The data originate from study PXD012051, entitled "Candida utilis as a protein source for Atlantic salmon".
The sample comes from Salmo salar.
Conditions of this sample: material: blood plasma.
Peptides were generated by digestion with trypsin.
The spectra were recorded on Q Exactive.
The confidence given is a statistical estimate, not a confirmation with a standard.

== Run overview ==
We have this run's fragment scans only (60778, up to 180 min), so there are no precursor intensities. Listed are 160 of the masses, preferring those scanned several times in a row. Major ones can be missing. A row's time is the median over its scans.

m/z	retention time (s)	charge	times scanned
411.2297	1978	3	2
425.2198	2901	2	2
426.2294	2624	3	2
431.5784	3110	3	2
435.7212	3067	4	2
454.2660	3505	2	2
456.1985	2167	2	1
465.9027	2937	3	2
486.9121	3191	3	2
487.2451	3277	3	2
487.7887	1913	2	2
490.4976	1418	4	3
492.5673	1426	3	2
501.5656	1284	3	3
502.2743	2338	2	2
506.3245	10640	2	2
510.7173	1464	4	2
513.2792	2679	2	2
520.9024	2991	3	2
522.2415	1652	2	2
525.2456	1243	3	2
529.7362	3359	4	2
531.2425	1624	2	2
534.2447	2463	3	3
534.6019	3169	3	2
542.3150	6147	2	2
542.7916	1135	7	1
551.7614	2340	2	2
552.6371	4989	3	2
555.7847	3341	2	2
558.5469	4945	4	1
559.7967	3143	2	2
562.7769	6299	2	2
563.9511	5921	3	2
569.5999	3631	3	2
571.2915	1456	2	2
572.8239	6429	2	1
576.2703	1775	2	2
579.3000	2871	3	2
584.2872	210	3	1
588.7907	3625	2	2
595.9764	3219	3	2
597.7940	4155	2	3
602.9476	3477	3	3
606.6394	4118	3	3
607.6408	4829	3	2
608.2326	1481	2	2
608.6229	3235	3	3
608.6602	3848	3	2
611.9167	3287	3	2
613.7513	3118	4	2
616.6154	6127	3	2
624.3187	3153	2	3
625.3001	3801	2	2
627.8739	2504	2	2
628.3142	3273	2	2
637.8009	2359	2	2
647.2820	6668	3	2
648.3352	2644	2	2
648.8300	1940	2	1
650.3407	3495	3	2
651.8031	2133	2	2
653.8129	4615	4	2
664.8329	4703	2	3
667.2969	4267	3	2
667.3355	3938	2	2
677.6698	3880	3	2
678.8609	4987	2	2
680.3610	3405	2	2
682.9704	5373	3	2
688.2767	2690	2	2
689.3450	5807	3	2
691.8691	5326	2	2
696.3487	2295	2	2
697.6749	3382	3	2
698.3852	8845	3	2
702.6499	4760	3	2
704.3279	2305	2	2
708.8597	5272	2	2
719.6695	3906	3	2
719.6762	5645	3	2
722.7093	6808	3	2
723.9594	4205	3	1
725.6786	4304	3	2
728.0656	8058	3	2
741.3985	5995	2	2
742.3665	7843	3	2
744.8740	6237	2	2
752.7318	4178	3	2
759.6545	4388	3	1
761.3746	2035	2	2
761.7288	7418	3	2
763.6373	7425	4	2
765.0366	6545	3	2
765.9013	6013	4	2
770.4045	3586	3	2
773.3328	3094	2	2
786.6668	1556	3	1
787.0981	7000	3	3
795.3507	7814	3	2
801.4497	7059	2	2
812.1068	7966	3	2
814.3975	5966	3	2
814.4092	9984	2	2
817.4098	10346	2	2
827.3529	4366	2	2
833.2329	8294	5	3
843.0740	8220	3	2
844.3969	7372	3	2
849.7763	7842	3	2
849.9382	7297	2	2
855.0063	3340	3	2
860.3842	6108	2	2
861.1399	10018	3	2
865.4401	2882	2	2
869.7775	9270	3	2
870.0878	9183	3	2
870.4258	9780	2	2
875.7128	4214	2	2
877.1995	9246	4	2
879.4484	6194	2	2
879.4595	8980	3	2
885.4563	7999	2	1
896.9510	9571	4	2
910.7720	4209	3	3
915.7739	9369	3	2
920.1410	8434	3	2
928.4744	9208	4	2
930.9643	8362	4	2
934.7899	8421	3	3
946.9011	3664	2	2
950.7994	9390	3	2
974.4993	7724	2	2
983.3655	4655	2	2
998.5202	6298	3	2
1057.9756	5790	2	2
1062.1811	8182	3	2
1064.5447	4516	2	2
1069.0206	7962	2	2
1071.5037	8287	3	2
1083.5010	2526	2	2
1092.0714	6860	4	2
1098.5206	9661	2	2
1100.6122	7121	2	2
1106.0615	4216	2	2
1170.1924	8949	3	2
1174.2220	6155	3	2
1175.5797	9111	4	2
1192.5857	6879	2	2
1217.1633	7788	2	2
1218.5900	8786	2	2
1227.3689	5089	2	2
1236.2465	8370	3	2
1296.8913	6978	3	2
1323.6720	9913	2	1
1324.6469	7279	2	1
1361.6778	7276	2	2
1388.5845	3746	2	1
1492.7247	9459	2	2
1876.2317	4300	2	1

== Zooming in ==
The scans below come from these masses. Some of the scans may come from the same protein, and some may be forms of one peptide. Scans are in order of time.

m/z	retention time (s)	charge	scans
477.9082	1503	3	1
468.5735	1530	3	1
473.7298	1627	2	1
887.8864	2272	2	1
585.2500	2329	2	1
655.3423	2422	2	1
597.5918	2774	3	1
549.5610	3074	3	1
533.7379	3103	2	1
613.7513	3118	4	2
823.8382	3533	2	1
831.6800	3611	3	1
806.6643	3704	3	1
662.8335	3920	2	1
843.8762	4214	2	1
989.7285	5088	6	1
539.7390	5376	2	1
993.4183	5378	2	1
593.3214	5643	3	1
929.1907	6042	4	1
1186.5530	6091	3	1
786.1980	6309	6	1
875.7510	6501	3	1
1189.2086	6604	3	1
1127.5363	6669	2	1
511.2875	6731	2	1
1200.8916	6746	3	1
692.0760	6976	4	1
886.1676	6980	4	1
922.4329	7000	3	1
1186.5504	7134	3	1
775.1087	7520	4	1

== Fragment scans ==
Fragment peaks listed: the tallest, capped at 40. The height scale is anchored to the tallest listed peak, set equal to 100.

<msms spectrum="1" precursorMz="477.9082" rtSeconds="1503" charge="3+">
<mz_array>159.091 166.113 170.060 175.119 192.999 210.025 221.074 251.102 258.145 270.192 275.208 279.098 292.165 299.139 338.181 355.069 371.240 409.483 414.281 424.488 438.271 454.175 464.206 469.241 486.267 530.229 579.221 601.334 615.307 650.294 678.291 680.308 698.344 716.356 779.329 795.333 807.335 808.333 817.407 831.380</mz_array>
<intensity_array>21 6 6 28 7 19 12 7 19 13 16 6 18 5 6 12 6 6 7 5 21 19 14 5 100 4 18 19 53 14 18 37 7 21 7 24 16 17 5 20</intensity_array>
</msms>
Top hit: [Formyl]-KITDETDYYKK
Estimated confidence: uncertain
Other contenders: K[Formyl]ITDETDYYKK (outside chance)
The doubt is over which residue is modified.
Protein: Albumin 1 (alb1, P21848) (or a close relative), if the peptide is right
Marked peaks for the first candidate:
615.307: b5
716.356: b6
438.271: y3
831.380: b7
601.334: y4
275.208: y2
698.344: b6-H2O
817.407: y6

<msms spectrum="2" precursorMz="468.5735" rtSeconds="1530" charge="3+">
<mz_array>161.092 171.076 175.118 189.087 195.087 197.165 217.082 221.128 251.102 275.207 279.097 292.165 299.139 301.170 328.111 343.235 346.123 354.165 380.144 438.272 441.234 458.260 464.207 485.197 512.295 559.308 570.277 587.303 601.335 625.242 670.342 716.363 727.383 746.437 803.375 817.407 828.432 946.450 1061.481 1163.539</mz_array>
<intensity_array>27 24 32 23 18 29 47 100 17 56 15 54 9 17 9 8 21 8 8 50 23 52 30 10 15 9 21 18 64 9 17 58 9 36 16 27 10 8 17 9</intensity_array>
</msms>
Top hit: KITDETDYYKK
Estimated confidence: secure
Protein: Albumin 1 (alb1, P21848) (or a close relative)
Marked peaks:
601.335: y4
716.363: y5
275.207: y2
292.165: int. YK
458.260: b4
438.272: y3
217.082: int. TD
817.407: y6
441.234: b4-NH3
189.087: int. TD-CO
570.277: b5-NH3
346.123: int. TDE
587.303: b5
301.170: y4++
251.102: int. DY-CO
1061.481: y8
670.342: b6-H2O
803.375: b7
279.097: int. DY
328.111: int. TDE-H2O
559.308: a5
946.450: y7
343.235: b3
380.144: int. TDY

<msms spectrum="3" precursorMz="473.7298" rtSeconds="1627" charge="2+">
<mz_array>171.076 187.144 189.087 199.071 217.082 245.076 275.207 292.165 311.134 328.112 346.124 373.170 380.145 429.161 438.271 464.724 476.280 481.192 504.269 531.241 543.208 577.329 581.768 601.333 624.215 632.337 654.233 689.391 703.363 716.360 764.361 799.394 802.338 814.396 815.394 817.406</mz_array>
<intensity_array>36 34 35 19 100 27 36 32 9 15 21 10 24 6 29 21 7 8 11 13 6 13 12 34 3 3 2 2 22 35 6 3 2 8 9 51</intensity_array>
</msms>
Compared with scan 2, this peptide measures about 457.25 Da lighter. Shared peaks include that scan's y2, y3, y4, y5 and y6. Shifted by that mass: that scan's b7 to 346.124 (b3 here).
Top hit: ETDYYKK
Estimated confidence: secure
Protein: Albumin 1 (alb1, P21848) (or a close relative)
Marked peaks:
817.406: y6
275.207: y2
716.360: y5
601.333: y4
438.271: y3
380.145: int. TDY
346.124: b3
464.724: precursor-H2O++
328.112: b3-H2O
543.208: int. TDYY
799.394: y6-H2O
654.233: b5-H2O

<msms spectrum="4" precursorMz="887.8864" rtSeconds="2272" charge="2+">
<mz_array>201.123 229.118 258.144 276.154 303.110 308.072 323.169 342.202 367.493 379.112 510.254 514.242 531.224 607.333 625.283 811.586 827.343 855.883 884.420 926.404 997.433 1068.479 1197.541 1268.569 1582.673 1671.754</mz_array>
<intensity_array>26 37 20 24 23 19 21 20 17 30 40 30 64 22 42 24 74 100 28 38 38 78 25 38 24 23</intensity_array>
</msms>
Top hit: KM[Oxidation]C[Carbamidomethyl]AAEAAVSDDSFEK
Estimated confidence: secure
Protein: Albumin 1 (alb1, P21848)
Marked peaks:
855.883: precursor-CH4SO++
1068.479: y10
827.343: y7
625.283: y5
510.254: y4
926.404: y8
997.433: y9
1268.569: y12
379.112: int. M[Oxidation]C[Carbamidomethyl]A
514.242: b5-CH4SO
1197.541: y11
1582.673: y15-CH4SO
276.154: y2
303.110: int. C[Carbamidomethyl]AA
258.144: y2-H2O
308.072: int. M[Oxidation]C[Carbamidomethyl]

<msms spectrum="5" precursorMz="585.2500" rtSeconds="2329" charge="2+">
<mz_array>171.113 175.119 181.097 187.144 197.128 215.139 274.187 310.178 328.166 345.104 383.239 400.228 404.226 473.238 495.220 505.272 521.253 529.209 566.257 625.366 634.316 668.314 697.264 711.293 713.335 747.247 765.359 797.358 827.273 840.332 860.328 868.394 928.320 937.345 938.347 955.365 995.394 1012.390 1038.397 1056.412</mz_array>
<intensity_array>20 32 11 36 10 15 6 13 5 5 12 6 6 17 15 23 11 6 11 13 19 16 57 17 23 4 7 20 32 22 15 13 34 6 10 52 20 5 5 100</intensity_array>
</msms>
Top hit: ITDETDYYK, carrying a sodium ion in place of a proton (+21.982 Da) at an undetermined site
Estimated confidence: probable
Protein: Albumin 1 (alb1, P21848) (or a close relative)
Marked peaks:
1056.412: y8
697.264: b6
955.365: y7
187.144: a2
840.332: y6
473.238: y3
711.293: y5
860.328: b7
215.139: b2
310.178: y2
197.128: b2-H2O
937.345: y7-H2O
1038.397: y8-H2O

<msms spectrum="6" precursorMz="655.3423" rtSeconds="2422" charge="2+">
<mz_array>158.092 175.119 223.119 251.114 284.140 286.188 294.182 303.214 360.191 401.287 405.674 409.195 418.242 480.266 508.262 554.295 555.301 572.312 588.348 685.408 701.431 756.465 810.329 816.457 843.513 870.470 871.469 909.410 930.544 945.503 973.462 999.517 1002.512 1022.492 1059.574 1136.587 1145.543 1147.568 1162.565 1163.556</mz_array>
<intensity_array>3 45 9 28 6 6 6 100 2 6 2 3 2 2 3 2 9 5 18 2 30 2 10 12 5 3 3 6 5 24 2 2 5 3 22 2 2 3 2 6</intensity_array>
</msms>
Top hit: HP[Oxidation]ESSQQVILR
Estimated confidence: uncertain
Other contenders: H[Oxidation]PESSQQVILR (outside chance)
The doubt is over which residue is modified.
Protein: Albumin 1 (alb1, P21848) (or a close relative), if the peptide is right
Marked peaks for the first candidate:
175.119: y1
251.114: b2
1059.574: y9
810.329: b7
223.119: a2
909.410: b8
401.287: y3
930.544: y8
843.513: y7
158.092: y1-NH3
1022.492: b9
405.674: b7++
756.465: y6

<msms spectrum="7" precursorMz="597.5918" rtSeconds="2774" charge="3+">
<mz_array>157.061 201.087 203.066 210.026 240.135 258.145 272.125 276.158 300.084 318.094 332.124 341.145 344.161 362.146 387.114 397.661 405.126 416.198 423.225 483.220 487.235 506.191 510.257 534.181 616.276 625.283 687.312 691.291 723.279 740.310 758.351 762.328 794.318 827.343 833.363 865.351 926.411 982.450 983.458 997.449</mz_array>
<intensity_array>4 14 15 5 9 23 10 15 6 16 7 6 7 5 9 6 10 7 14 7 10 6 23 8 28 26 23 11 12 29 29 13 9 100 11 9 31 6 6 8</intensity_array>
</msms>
Relative to scan 4, this peptide measures about 16.00 Da heavier. The peaks in common include scan 4's y2, y4, y5, y7, y8 and y9.
Top hit: KM[Dioxidation]C[Carbamidomethyl]AAEAAVSDDSFEK
Estimated confidence: probable
Protein: Albumin 1 (alb1, P21848)
Marked peaks:
827.343: y7
926.411: y8
740.310: y6
625.283: y5
510.257: y4
258.145: y2-H2O
318.094: int. SDD
276.158: y2
203.066: int. SD
423.225: y3
201.087: int. AE
723.279: b6
272.125: int. AAE
405.126: int. SDDS
794.318: b7
865.351: b8
997.449: y9
300.084: int. SDD-H2O
397.661: b7++
362.146: b6++

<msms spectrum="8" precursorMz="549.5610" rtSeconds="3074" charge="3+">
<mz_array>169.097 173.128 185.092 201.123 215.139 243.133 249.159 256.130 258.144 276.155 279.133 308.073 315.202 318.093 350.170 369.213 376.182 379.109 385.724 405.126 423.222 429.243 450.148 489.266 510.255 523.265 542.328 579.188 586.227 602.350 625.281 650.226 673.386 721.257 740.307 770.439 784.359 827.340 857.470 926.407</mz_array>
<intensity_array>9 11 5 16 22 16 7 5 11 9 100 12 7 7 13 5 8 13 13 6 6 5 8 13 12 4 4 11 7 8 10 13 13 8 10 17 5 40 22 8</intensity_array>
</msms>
Relative to scan 4, this peptide measures about 128.10 Da lighter. The peaks in common include that scan's y2, y4, y5, y7 and y8.
Top hit: M[Oxidation]C[Carbamidomethyl]AAEAAVSDDSFEK
Estimated confidence: secure
Protein: Albumin 1 (alb1, P21848)
Marked peaks:
827.340: y7
650.226: b6
379.109: b3
510.255: y4
308.073: b2
579.188: b5
258.144: y2-H2O
740.307: y6
625.281: y5
276.155: y2
926.407: y8
721.257: b7
450.148: b4
318.093: int. SDD
586.227: b6-CH4SO
405.126: int. SDDS
423.222: y3
Likely also present: LESPAIINDK (2+, m/z 550.30): b2 243.133, y3 376.182, y4 489.266, y5 602.350, y6 673.386, y7 770.439, y8 857.470

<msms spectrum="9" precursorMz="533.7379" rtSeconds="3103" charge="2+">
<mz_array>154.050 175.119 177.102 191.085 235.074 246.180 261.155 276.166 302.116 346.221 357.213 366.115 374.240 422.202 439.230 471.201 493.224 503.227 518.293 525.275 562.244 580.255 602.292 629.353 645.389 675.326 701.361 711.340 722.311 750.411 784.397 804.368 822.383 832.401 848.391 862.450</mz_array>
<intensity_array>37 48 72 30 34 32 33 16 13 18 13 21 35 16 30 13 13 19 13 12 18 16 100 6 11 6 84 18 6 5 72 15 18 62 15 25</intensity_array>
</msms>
Top hit: SM[Oxidation]MVYYTR
Estimated confidence: secure
Protein: Albumin 1 (alb1, P21848) (or a close relative)
Marked peaks:
602.292: y4
701.361: y5
832.401: y6
175.119: y1
235.074: b2
439.230: y3
366.115: b3
276.166: y2
422.202: y3-NH3
302.116: b3-CH4SO

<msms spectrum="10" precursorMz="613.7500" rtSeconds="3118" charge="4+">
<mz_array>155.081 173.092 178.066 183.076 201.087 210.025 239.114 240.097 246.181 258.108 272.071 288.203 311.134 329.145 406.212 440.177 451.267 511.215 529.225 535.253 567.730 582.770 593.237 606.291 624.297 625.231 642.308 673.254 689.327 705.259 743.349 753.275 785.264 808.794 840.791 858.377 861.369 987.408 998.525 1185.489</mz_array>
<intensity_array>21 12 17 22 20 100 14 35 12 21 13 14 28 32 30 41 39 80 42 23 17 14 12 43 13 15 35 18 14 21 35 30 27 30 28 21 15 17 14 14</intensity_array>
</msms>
Top hit: EAEQALLQC[Carbamidomethyl]C[Carbamidomethyl]DM[Oxidation]EDHAEC[Carbamidomethyl]VK
Estimated confidence: secure
Protein: Albumin 1 (alb1, P21848) (or a close relative)
Marked peaks:
511.215: b5-H2O
606.291: y5
529.225: b5
440.177: b4-H2O
743.349: y6
642.308: b6
240.097: int. EQ-H2O
329.145: int. AEQ
406.212: y3
840.791: y13-NH3++
311.134: int. AEQ-H2O
535.253: y4
183.076: b2-H2O
705.259: y11++
258.108: int. EQ
858.377: y7
201.087: b2
567.730: y9++
1185.489: y10-CH4SO
624.297: b6-H2O
173.092: a2
246.181: y2

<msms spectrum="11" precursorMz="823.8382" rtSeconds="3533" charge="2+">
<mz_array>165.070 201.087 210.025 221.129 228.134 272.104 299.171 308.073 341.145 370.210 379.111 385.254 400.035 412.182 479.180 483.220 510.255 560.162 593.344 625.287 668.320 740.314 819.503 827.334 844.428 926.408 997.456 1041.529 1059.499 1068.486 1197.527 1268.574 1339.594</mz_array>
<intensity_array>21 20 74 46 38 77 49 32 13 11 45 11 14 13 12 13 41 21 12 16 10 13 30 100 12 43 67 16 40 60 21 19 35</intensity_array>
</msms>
Same neutral mass as scan 8, in a different charge state, but 8 min later. The peaks in common include scan 8's b2, b3, y4, y5, y6, y7 and y8.
Top hit: M[Oxidation]C[Carbamidomethyl]AAEAAVSDDSFEK
Estimated confidence: secure
Protein: Albumin 1 (alb1, P21848)
Marked peaks:
827.334: y7
997.456: y9
1068.486: y10
379.111: b3
926.408: y8
510.255: y4
1339.594: y13
308.073: b2
1197.527: y11
201.087: int. AE
1268.574: y12
625.287: y5
740.314: y6
479.180: int. DSFE

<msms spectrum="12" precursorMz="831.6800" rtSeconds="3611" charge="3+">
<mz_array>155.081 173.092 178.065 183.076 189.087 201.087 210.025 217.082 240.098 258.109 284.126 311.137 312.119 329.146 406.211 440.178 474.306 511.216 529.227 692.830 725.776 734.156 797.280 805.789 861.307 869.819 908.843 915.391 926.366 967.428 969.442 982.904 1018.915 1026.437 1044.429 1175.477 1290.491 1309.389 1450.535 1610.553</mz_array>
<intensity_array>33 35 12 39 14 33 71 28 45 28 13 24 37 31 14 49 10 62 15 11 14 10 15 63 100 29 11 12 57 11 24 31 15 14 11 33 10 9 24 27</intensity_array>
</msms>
Against scan 10, the neutral mass is about 41.05 Da heavier. Recurring here: scan 10's b2, b5 and y3. Shifted by that mass, divided by the ion's charge: that scan's y11++ to 725.776.
Top hit: EAEQALLQC[Carbamidomethyl]C[Carbamidomethyl]DMEDH[Carbamidomethyl]AEC[Carbamidomethyl]VK
Estimated confidence: favoured
Other contenders: EAEQALLQC[Carbamidomethyl]C[Carbamidomethyl]DMED[Carbamidomethyl]HAEC[Carbamidomethyl]VK (outside chance)
The doubt is over which residue is modified.
Protein: Albumin 1 (alb1, P21848) (or a close relative), if the peptide is right
Marked peaks for the first candidate:
861.307: y13-NH3++
805.789: y12++
511.216: b5-H2O
926.366: y14++
440.178: b4-H2O
240.098: int. EQ-H2O
183.076: b2-H2O
312.119: b3-H2O
173.092: a2
201.087: b2
1175.477: y9
329.146: int. AEQ
982.904: y15++
869.819: y13++
258.109: int. EQ
1610.553: y12
311.137: int. AEQ-H2O
1450.535: y11
797.280: y12-NH3++
529.227: b5
1026.437: b9-NH3
406.211: y3
725.776: y11++
915.391: y7
1044.429: y8
1290.491: y10

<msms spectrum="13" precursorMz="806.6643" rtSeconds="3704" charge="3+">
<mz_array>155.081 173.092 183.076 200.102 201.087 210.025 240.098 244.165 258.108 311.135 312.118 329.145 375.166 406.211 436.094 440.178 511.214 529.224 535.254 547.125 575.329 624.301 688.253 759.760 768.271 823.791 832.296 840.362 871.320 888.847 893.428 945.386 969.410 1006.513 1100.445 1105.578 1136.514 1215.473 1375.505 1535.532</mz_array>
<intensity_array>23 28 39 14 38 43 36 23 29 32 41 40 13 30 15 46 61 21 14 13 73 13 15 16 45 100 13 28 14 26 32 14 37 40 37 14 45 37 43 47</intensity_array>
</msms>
Against scan 10, this peptide measures about 34.00 Da lighter. Shared peaks include that scan's b2, b5, y3 and y4. Shifted by that mass, divided by the ion's charge: that scan's y11++ to 688.253.
Top hit: EAEQALLQC[Carbamidomethyl]C[Carbamidomethyl]DMED[Dehydrated]HAEC[Carbamidomethyl]VK
Estimated confidence: favoured
Protein: Albumin 1 (alb1, P21848) (or a close relative), if the peptide is right
Marked peaks:
823.791: y13-NH3++
511.214: b5-H2O
1535.532: y12
440.178: b4-H2O
768.271: y12++
1375.505: y11
312.118: b3-H2O
329.145: int. AEQ
183.076: b2-H2O
201.087: b2
969.410: y8
1100.445: y9
1215.473: y10
240.098: int. EQ-H2O
311.135: int. AEQ-H2O
406.211: y3
258.108: int. EQ
840.362: y7
173.092: a2
888.847: y14++
529.224: b5
759.760: y12-NH3++
688.253: y11++
436.094: int. C[Carbamidomethyl]C[Carbamidomethyl]D
535.254: y4
200.102: int. QA
945.386: y15++
624.301: b6-H2O
832.296: y13++

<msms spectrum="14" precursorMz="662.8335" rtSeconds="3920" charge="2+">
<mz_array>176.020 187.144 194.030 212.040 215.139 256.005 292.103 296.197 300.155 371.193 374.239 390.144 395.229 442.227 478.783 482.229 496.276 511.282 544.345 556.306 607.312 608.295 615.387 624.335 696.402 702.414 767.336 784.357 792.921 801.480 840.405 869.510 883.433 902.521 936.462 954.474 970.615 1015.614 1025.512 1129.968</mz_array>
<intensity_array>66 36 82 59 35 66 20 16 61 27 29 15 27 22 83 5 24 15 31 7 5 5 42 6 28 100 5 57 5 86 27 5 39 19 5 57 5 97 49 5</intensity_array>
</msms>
Top hit: ADIAAVC[Carbamidomethyl]QTFTK
Estimated confidence: secure
Protein: Albumin 1 (alb1, P21848) (or a close relative)
Marked peaks:
300.155: b3
954.474: y8
1025.512: y9
883.433: y7
395.229: y3
371.193: b4
496.276: y4
442.227: b5
390.144: int. C[Carbamidomethyl]QT
624.335: y5
936.462: y8-H2O
607.312: y5-NH3
767.336: y6-NH3

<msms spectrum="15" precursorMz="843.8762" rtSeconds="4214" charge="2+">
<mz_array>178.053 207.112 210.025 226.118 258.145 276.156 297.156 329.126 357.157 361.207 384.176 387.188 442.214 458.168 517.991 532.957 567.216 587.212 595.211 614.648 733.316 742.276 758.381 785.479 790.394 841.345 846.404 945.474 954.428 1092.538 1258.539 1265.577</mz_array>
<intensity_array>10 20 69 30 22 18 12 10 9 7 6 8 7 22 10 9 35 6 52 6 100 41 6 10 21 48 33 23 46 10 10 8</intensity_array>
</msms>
Top hit: [Formyl]-DEQGHFVLPC[Carbamidomethyl]AEEK
Estimated confidence: outside chance
Protein: Albumin 1 (alb1, P21848), if the peptide is right
Marked peaks:
733.316: y6
595.211: b5
841.345: b7
954.428: b8
742.276: b6
567.216: a5
846.404: y7
945.474: y8
258.145: y2-H2O
458.168: int. PC[Carbamidomethyl]AE
276.156: y2
1092.538: y9
329.126: int. PC[Carbamidomethyl]A
387.188: y3-H2O
442.214: int. LPC[Carbamidomethyl]A
587.212: int. PC[Carbamidomethyl]AEE

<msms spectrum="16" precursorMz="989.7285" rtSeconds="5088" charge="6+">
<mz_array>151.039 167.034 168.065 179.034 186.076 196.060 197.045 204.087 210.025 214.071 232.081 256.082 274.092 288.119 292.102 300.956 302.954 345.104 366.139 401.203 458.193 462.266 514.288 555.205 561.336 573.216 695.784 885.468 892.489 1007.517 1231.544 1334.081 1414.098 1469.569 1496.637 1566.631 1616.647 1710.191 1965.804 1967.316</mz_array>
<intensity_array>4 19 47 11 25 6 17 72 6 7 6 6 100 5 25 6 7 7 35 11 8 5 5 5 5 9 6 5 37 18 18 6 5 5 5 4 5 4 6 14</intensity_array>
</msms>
Top hit: unidentified

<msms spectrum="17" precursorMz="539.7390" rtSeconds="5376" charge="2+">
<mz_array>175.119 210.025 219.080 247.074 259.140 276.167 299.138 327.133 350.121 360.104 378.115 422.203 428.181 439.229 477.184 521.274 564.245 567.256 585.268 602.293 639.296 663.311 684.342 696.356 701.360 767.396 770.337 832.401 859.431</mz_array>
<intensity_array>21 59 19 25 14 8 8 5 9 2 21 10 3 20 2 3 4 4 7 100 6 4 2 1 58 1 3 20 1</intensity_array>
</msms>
Compared with scan 9, this peptide measures about 12.00 Da heavier. The peaks in common include scan 9's y1, y2, y3, y4, y5 and y6. Moved by the same mass: scan 9's b2 to 247.074, b3 to 378.115.
Top hit: [Formyl]-SMMVYYTR
Estimated confidence: favoured
Other contenders: S[Formyl]MMVYYTR (outside chance)
The doubt is over which residue is modified.
Protein: Albumin 1 (alb1, P21848) (or a close relative)
Marked peaks for the first candidate:
602.293: y4
701.360: y5
247.074: b2
175.119: y1
378.115: b3
439.229: y3
832.401: y6
219.080: a2
259.140: y2-NH3
422.203: y3-NH3
350.121: a3
299.138: int. YY-CO
276.167: y2
585.268: y4-NH3
327.133: int. YY
428.181: int. YYT
477.184: b4
360.104: b3-H2O

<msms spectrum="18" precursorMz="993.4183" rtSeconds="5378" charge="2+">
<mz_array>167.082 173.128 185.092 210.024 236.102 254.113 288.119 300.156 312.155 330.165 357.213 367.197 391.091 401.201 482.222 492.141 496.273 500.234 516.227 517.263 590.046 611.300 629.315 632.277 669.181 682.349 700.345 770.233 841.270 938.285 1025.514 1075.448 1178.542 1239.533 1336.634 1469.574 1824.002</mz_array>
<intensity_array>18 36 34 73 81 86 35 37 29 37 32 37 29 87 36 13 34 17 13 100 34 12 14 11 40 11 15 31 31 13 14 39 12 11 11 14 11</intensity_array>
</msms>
Top hit: LTDAIDATC[Carbamidomethyl]DDYDPSSIN
Estimated confidence: probable
Protein: Albumin 1 (alb1, P21848) (or a close relative)
Marked peaks:
517.263: y5
401.201: b4
300.156: int. DAI
330.165: b3
288.119: int. TDA
496.273: b5-H2O
391.091: int. C[Carbamidomethyl]DD
312.155: b3-H2O
500.234: y5-NH3
700.345: b7
629.315: b6
1469.574: b13
492.141: int. TC[Carbamidomethyl]DD
611.300: b6-H2O
682.349: b7-H2O
632.277: y6

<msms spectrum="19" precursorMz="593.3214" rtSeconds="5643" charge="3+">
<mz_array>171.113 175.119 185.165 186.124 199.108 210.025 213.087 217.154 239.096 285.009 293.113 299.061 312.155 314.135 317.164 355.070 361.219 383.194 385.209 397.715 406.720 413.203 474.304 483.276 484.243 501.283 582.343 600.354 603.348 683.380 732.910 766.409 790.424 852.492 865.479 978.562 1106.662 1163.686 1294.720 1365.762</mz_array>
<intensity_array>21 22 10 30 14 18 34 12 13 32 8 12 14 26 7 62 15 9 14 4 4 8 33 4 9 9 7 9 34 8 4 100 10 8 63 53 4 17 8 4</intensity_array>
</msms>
Top hit: TPDVAMGKLVYEISVR
Estimated confidence: secure
Protein: Albumin 1 (alb1, P21848) (or a close relative)
Marked peaks:
766.409: y6
865.479: y7
978.562: y8
213.087: int. PD
603.348: y5
474.304: y4
186.124: int. GK
314.135: b3
175.119: y1
171.113: a2
1163.686: y10
361.219: y3
199.108: b2
385.209: a4
312.155: int. PDV
790.424: y14++
484.243: b5
383.194: int. PDVA
413.203: b4
1294.720: y11
683.380: y12++
293.113: int. YE
317.164: int. MGK
582.343: y10++
1106.662: y9
1365.762: y12
732.910: y13++

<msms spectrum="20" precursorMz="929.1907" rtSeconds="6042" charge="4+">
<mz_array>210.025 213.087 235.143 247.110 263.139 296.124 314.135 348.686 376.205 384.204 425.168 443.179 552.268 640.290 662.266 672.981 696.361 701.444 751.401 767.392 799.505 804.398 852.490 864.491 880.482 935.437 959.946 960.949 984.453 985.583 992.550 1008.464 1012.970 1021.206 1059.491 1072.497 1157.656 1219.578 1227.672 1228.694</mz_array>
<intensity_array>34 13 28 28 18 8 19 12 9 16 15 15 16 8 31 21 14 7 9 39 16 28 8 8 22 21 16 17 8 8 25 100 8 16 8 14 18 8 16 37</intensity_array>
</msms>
Top hit: RH[Oxidation]C[Carbamidomethyl]ILAIQPDTEFTPPELDASSFHMGPELC[Carbamidomethyl]TK
Estimated confidence: outside chance
Protein: Albumin 1 (alb1, P21848) (or a close relative), if the peptide is right
Marked peaks:
1008.464: y18++
767.392: b6
804.398: y7
880.482: b7
935.437: y8
314.135: int. PDT
552.268: int. PPELD
959.946: y17++
384.204: b6++
443.179: int. PDTE
696.361: b5
1072.497: y9
348.686: b5++
1219.578: y10
640.290: y17+++
852.490: a7
296.124: int. PDT-H2O

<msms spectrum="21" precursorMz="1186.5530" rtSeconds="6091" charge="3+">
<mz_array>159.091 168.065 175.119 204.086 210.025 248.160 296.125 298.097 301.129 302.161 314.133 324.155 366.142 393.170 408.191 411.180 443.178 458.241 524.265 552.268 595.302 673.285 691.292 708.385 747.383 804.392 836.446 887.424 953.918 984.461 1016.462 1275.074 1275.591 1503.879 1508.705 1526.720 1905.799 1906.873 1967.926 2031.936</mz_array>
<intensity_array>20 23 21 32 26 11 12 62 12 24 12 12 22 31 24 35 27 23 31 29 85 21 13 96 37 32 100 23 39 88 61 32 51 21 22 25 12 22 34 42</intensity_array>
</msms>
Top hit: HC[Carbamidomethyl]ILAIQPDTEFTPPELDASSFHM[Oxidation]GPELC[Carbamidomethyl]TK
Estimated confidence: probable
Protein: Albumin 1 (alb1, P21848) (or a close relative)
Marked peaks:
836.446: b7
708.385: b6
984.461: y18-CH4SO++
595.302: b5
298.097: b2
1016.462: y18++
411.180: b3
1967.926: y18-CH4SO
804.392: y7
524.265: b4
393.170: b3-H2O
552.268: int. PPELD
443.178: int. PDTE
1526.720: b13
408.191: y3
887.424: y8-CH4SO
458.241: int. C[Carbamidomethyl]ILA
691.292: int. PDTEFT
324.155: int. PPE
296.125: int. PDT-H2O
314.133: int. PDT
248.160: y2

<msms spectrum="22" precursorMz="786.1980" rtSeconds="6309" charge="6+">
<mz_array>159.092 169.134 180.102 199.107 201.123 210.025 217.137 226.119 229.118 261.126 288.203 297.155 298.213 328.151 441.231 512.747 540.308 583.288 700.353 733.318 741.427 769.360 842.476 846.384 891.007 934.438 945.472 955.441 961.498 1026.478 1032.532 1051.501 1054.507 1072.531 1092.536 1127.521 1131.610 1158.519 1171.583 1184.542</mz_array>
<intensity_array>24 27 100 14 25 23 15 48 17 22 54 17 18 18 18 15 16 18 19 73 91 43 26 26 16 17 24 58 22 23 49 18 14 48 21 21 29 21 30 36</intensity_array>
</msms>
Top hit: IM[Oxidation]PQASFDQLHMVSETVHDVLHAC[Carbamidomethyl]C[Carbamidomethyl]KDEQGHFVLPC[Carbamidomethyl]AEEK as its M+3 isotope
Estimated confidence: uncertain
Other contenders: IMPQASFDQLHM[Oxidation]VSETVHDVLHAC[Carbamidomethyl]C[Carbamidomethyl]KDEQGHFVLPC[Carbamidomethyl]AEEK as its M+3 isotope (outside chance)
The doubt is over which residue is modified.
Protein: Albumin 1 (alb1, P21848), if the peptide is right
Marked peaks for the first candidate:
733.318: y6
945.472: y8
261.126: b2
1092.536: y9

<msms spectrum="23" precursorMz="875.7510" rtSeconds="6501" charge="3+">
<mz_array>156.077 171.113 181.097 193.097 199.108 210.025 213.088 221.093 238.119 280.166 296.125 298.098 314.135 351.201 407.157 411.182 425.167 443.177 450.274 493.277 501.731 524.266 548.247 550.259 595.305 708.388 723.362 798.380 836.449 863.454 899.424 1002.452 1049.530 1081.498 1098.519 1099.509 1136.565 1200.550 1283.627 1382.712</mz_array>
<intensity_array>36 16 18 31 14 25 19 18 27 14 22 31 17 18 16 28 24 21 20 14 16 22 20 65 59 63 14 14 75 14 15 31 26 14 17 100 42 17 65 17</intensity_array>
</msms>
Against scan 21, the neutral mass is about 932.41 Da lighter. Recurring here: scan 21's b2, b3, b4, b5, b6 and b7. Shifted by that mass, divided by the ion's charge: scan 21's y18++ to 550.259 (y10++ here).
Top hit: HC[Carbamidomethyl]ILAIQPDTEFTPPELDASSFH
Estimated confidence: secure
Protein: Albumin 1 (alb1, P21848) (or a close relative)
Marked peaks:
1099.509: y10
836.449: b7
550.259: y10++
708.388: b6
595.305: b5
156.077: y1
1002.452: y9
298.098: b2
411.182: b3
296.125: int. PDT-H2O
524.266: b4
443.177: int. PDTE
548.247: y5
213.088: int. PD
181.097: int. TP-H2O
314.135: int. PDT
1200.550: y11
501.731: y9++
171.113: int. TP-CO
199.108: int. TP
1081.498: y10-H2O

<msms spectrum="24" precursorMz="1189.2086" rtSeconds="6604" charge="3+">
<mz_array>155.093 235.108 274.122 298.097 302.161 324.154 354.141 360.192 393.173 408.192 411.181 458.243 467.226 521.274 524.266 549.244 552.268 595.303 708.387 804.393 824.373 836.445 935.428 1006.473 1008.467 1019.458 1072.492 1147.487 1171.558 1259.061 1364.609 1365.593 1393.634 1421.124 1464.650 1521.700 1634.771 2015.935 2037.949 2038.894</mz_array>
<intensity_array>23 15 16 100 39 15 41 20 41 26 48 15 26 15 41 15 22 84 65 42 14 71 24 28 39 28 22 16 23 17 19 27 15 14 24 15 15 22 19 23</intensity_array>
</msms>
Relative to scan 21, the neutral mass is about 7.97 Da heavier. The peaks in common include scan 21's b2, b3, b4, b5, b6, b7, y3 and y7.
Top hit: HC[Carbamidomethyl]ILAIQPDTEFTPPELDASSFHMGPELC[Carbamidomethyl]TK and an aluminium ion in place of three protons (+23.958 Da), position not fixed by the fragments
Estimated confidence: probable
Protein: Albumin 1 (alb1, P21848) (or a close relative)
Marked peaks:
298.097: b2
595.303: b5
836.445: b7
708.387: b6
411.181: b3
804.393: y7
393.173: b3-H2O
524.266: b4
1008.467: y18++
1365.593: y24++
408.192: y3
935.428: y8
1464.650: y13
2015.935: y18
552.268: int. PPELD
1072.492: b9
274.122: int. C[Carbamidomethyl]I
1634.771: y29++
324.154: int. PPE
1521.700: y27++
521.274: y4
235.108: int. SF
458.243: b8-H2O++
1393.634: y12
1421.124: y25-NH3++
824.373: b14++

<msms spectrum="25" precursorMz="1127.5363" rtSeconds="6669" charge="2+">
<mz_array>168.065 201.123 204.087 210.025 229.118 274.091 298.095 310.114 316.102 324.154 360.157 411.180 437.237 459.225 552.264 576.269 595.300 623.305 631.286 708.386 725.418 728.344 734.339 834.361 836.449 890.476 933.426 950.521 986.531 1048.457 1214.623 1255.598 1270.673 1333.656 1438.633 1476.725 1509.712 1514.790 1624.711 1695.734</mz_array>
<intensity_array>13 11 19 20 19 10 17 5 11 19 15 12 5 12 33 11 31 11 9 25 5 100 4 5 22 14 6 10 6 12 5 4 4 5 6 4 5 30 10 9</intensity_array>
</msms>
Compared with scan 23, this peptide measures about 371.17 Da lighter. Shared peaks include scan 23's b2, b3, b5, b6 and b7. Moved by the same mass: scan 23's y9 to 631.286 (y6 here), y10 to 728.344 (y7 here).
Top hit: HC[Carbamidomethyl]ILAIQPDTEFTPPELDAS
Estimated confidence: probable
Protein: Albumin 1 (alb1, P21848) (or a close relative)
Marked peaks:
728.344: y7
552.264: int. PPELD
595.300: b5
708.386: b6
836.449: b7
324.154: int. PPE
298.095: b2
411.180: b3
623.305: int. PPELDA
631.286: y6
437.237: int. PPEL
1509.712: b13-NH3

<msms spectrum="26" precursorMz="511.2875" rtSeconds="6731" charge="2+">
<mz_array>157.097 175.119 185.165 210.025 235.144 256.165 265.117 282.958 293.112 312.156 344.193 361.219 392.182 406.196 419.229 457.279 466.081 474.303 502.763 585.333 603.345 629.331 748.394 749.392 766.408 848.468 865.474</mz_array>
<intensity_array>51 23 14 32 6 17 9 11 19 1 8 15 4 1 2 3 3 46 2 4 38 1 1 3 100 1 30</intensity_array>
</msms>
Relative to scan 19, this peptide measures about 756.38 Da lighter. Recurring here: scan 19's y1, y3, y4, y5, y6 and y7.
Top hit: [Carbamyl]-LVYEISVR
Estimated confidence: probable
Protein: Albumin 1 (alb1, P21848) (or a close relative)
Marked peaks:
766.408: y6
157.097: b1
474.303: y4
603.345: y5
865.474: y7
175.119: y1
293.112: int. YE
256.165: b2
361.219: y3
265.117: int. YE-CO
344.193: y3-NH3
392.182: int. VYE
585.333: y5-H2O
457.279: y4-NH3
419.229: b3
406.196: int. YEI

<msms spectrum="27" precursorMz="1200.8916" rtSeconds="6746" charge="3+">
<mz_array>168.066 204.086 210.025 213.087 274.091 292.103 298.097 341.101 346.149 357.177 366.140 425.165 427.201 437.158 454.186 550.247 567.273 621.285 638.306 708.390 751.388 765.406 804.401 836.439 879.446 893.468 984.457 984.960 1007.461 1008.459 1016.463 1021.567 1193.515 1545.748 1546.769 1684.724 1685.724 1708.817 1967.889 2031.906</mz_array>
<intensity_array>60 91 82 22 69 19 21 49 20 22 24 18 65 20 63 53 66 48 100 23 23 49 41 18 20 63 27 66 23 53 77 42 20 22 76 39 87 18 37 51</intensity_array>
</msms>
Top hit: [Carbamyl]-HC[Carbamidomethyl]ILAIQPDTEFTPPELDASSFHM[Oxidation]GPELC[Carbamidomethyl]TK
Estimated confidence: outside chance
Protein: Albumin 1 (alb1, P21848) (or a close relative), if the peptide is right
Marked peaks:
638.306: b5
1016.463: y18++
567.273: b4
454.186: b3
2031.906: y18
341.101: b2
984.457: y18-CH4SO++
751.388: b6
1007.461: y18-H2O++
879.446: b7

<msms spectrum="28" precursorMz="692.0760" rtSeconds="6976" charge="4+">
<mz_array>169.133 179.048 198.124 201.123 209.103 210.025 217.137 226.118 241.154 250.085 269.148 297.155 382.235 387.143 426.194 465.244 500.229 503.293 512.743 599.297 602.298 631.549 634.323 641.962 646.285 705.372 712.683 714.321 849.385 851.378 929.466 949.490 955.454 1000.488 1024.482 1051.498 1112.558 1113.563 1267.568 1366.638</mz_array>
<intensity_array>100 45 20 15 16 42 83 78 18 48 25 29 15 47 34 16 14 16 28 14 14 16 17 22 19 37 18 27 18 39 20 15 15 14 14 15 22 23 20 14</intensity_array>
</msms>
Top hit: IMPQASFDQLHMVSETVHDVLHAC[Carbamidomethyl]
Estimated confidence: probable
Protein: Albumin 1 (alb1, P21848) (or a close relative)
Marked peaks:
217.137: a2
250.085: y2
387.143: y3
179.048: y1
851.378: y7
426.194: y7++
297.155: int. PQA
714.321: y6
1267.568: y11
646.285: int. PQASFD
849.385: b15-NH3++
465.244: int. HDVL
1051.498: y9
500.229: y4
599.297: y5
1366.638: y12

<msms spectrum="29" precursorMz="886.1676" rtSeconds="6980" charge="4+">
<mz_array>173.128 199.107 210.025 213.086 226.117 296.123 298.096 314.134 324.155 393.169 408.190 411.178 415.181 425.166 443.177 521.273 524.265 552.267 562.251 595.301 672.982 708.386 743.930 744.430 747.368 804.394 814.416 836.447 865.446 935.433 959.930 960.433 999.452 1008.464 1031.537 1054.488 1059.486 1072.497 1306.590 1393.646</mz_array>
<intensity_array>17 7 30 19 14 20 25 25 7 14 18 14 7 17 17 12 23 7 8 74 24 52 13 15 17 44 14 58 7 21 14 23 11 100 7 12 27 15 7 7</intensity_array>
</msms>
Compared with scan 21, this peptide measures about 16.00 Da lighter. The peaks in common include scan 21's b2, b3, b4, b5, b6, b7, y3 and y7. Shifted by that mass, divided by the ion's charge: that scan's y18++ to 1008.464.
Top hit: HC[Carbamidomethyl]ILAIQPDTEFTPPELDASSFHMGPELC[Carbamidomethyl]TK
Estimated confidence: secure
Protein: Albumin 1 (alb1, P21848) (or a close relative)
Marked peaks:
1008.464: y18++
595.301: b5
836.447: b7
708.386: b6
804.394: y7
298.096: b2
314.134: int. PDT
960.433: y17++ 13C
524.265: b4
935.433: y8
296.123: int. PDT-H2O
213.086: int. PD
408.190: y3
443.177: int. PDTE
747.368: y6
1072.497: y9
393.169: b3-H2O
959.930: y17++
226.117: int. QP
411.178: b3
521.273: y4
1054.488: y9-H2O
999.452: y18-H2O++
1306.590: y11
324.155: int. PPE
1393.646: y12
552.267: int. PPELD
199.107: int. TP

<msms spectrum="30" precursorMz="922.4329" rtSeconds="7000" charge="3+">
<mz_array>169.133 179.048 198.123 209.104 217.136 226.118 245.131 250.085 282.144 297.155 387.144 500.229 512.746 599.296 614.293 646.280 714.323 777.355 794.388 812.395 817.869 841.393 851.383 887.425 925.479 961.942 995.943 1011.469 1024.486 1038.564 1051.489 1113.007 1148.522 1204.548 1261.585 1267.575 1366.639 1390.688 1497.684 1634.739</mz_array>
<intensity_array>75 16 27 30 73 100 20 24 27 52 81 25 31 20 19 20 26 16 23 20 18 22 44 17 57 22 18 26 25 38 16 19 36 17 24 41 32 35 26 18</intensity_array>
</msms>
The same neutral mass as scan 28, in a different charge state and at about the same time. Shared peaks include scan 28's y3, y4, y5, y6, y7, y9, y11 and y12.
Top hit: IMPQASFDQLHMVSETVHDVLHAC[Carbamidomethyl]
Estimated confidence: secure
Protein: Albumin 1 (alb1, P21848) (or a close relative)
Marked peaks:
226.118: int. PQ
387.144: y3
217.136: a2
297.155: int. PQA
851.383: y7
1267.575: y11
1148.522: y20++
1366.639: y12
209.104: int. HA
198.123: int. PQ-CO
714.323: y6
1497.684: y13
500.229: y4
250.085: y2
646.280: int. PQASFD
599.296: y5
245.131: b2
1113.007: y19++
1634.739: y14
817.869: y14++
1051.489: y9
179.048: y1

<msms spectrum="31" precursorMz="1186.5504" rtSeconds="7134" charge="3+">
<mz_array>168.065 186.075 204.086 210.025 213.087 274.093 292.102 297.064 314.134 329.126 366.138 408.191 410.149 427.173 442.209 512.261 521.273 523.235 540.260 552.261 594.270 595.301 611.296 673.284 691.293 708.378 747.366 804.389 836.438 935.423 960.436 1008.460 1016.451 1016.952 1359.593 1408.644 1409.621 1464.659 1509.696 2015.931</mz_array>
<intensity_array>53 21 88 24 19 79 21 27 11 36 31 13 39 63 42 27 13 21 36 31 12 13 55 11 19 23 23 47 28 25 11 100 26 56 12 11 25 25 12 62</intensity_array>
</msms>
Top hit: H[Oxidation]C[Carbamidomethyl]ILAIQPDTEFTPPELDASSFHMGPELC[Carbamidomethyl]TK
Estimated confidence: uncertain
Protein: Albumin 1 (alb1, P21848) (or a close relative), if the peptide is right
Marked peaks:
1008.460: y18++
427.173: b3
2015.931: y18
611.296: b5
804.389: y7
540.260: b4
552.261: int. PPELD
512.261: a4
1464.659: y13
935.423: y8
747.366: y6
691.293: int. PDTEFT
408.191: y3
521.273: y4
1509.696: y27++
314.134: int. PDT
1408.644: y25-H2O++

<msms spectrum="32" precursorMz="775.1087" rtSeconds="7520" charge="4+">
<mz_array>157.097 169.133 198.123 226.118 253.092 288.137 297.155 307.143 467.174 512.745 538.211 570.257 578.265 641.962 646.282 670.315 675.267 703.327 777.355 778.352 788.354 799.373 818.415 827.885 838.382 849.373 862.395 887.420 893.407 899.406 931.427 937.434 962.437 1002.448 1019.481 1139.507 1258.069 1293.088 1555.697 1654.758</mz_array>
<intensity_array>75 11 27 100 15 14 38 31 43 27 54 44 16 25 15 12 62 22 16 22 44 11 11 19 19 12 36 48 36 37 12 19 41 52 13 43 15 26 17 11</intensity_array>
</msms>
Top hit: [Formyl]-IM[Oxidation]PQASFDQLHMVSETVHDVLHAC[Carbamidomethyl]C[Carbamidomethyl]K
Estimated confidence: outside chance
Protein: Albumin 1 (alb1, P21848) (or a close relative), if the peptide is right
Marked peaks:
226.118: int. PQ
675.267: y5
538.211: y4
1002.448: y8
887.420: y7
570.257: y9++
788.354: y6
467.174: y3
1139.507: y9
297.155: int. PQA
893.407: y15++
307.143: y2
198.123: int. PQ-CO
778.352: y13++
838.382: y21+++
827.885: y14++
1555.697: y13
253.092: int. HD
646.282: int. PQASFD
670.315: y11++
1654.758: y14

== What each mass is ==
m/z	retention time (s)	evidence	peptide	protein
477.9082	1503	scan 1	[Formyl]-KITDETDYYKK (uncertain)	alb1 (or a close relative), if the peptide is right
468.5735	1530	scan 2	KITDETDYYKK	alb1 (or a close relative)
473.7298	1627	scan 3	ETDYYKK	alb1 (or a close relative)
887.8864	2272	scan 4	KM[Oxidation]C[Carbamidomethyl]AAEAAVSDDSFEK	alb1
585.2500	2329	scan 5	ITDETDYYK with a sodium ion in place of a proton (+21.982 Da) (unlocalised)	alb1 (or a close relative)
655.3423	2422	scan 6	HP[Oxidation]ESSQQVILR (uncertain)	alb1 (or a close relative), if the peptide is right
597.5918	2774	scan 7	KM[Dioxidation]C[Carbamidomethyl]AAEAAVSDDSFEK	alb1
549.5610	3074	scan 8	M[Oxidation]C[Carbamidomethyl]AAEAAVSDDSFEK	alb1
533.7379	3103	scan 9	SM[Oxidation]MVYYTR	alb1 (or a close relative)
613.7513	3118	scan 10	EAEQALLQC[Carbamidomethyl]C[Carbamidomethyl]DM[Oxidation]EDHAEC[Carbamidomethyl]VK	alb1 (or a close relative)
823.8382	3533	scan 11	M[Oxidation]C[Carbamidomethyl]AAEAAVSDDSFEK	alb1
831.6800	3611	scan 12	EAEQALLQC[Carbamidomethyl]C[Carbamidomethyl]DMEDH[Carbamidomethyl]AEC[Carbamidomethyl]VK (uncertain)	alb1 (or a close relative), if the peptide is right
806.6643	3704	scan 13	EAEQALLQC[Carbamidomethyl]C[Carbamidomethyl]DMED[Dehydrated]HAEC[Carbamidomethyl]VK (uncertain)	alb1 (or a close relative), if the peptide is right
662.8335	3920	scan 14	ADIAAVC[Carbamidomethyl]QTFTK	alb1 (or a close relative)
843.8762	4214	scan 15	[Formyl]-DEQGHFVLPC[Carbamidomethyl]AEEK (only a guess)	alb1, if the peptide is right
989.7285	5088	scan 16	unassigned	-
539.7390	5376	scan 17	[Formyl]-SMMVYYTR (site uncertain)	alb1 (or a close relative)
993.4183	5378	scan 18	LTDAIDATC[Carbamidomethyl]DDYDPSSIN	alb1 (or a close relative)
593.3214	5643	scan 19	TPDVAMGKLVYEISVR	alb1 (or a close relative)
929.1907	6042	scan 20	RH[Oxidation]C[Carbamidomethyl]ILAIQPDTEFTPPELDASSFHMGPELC[Carbamidomethyl]TK (only a guess)	alb1 (or a close relative), if the peptide is right
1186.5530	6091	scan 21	HC[Carbamidomethyl]ILAIQPDTEFTPPELDASSFHM[Oxidation]GPELC[Carbamidomethyl]TK	alb1 (or a close relative)
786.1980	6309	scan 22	IM[Oxidation]PQASFDQLHMVSETVHDVLHAC[Carbamidomethyl]C[Carbamidomethyl]KDEQGHFVLPC[Carbamidomethyl]AEEK as its M+3 isotope (only a guess)	alb1, if the peptide is right
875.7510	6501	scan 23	HC[Carbamidomethyl]ILAIQPDTEFTPPELDASSFH	alb1 (or a close relative)
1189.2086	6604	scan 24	HC[Carbamidomethyl]ILAIQPDTEFTPPELDASSFHMGPELC[Carbamidomethyl]TK plus an aluminium ion in place of three protons (+23.958 Da), site not determined	alb1 (or a close relative)
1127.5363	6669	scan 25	HC[Carbamidomethyl]ILAIQPDTEFTPPELDAS	alb1 (or a close relative)
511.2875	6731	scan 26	[Carbamyl]-LVYEISVR	alb1 (or a close relative)
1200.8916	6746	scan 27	[Carbamyl]-HC[Carbamidomethyl]ILAIQPDTEFTPPELDASSFHM[Oxidation]GPELC[Carbamidomethyl]TK (only a guess)	alb1 (or a close relative), if the peptide is right
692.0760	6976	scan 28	IMPQASFDQLHMVSETVHDVLHAC[Carbamidomethyl]	alb1 (or a close relative)
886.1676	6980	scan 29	HC[Carbamidomethyl]ILAIQPDTEFTPPELDASSFHMGPELC[Carbamidomethyl]TK	alb1 (or a close relative)
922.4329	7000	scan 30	IMPQASFDQLHMVSETVHDVLHAC[Carbamidomethyl]	alb1 (or a close relative)
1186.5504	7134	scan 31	H[Oxidation]C[Carbamidomethyl]ILAIQPDTEFTPPELDASSFHMGPELC[Carbamidomethyl]TK (only a guess)	alb1 (or a close relative), if the peptide is right
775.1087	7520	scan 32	[Formyl]-IM[Oxidation]PQASFDQLHMVSETVHDVLHAC[Carbamidomethyl]C[Carbamidomethyl]K (only a guess)	alb1 (or a close relative), if the peptide is right

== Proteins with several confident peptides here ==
- Scans 2, 3, 4, 5, 7, 8, 9, 10, 11, 14, 17, 18, 19, 21, 23, 24, 25, 26, 28, 29 and 30: 15 peptides of Albumin 1 (alb1, P21848). These scans cover residues 330-357, 372-391, 402-459, 476-493 and 509-539 of its 608 residues. 13 of the peptides could also come from a close relative. Scans 1, 6, 12, 13, 15, 20, 22, 27, 31 and 32 may belong here too.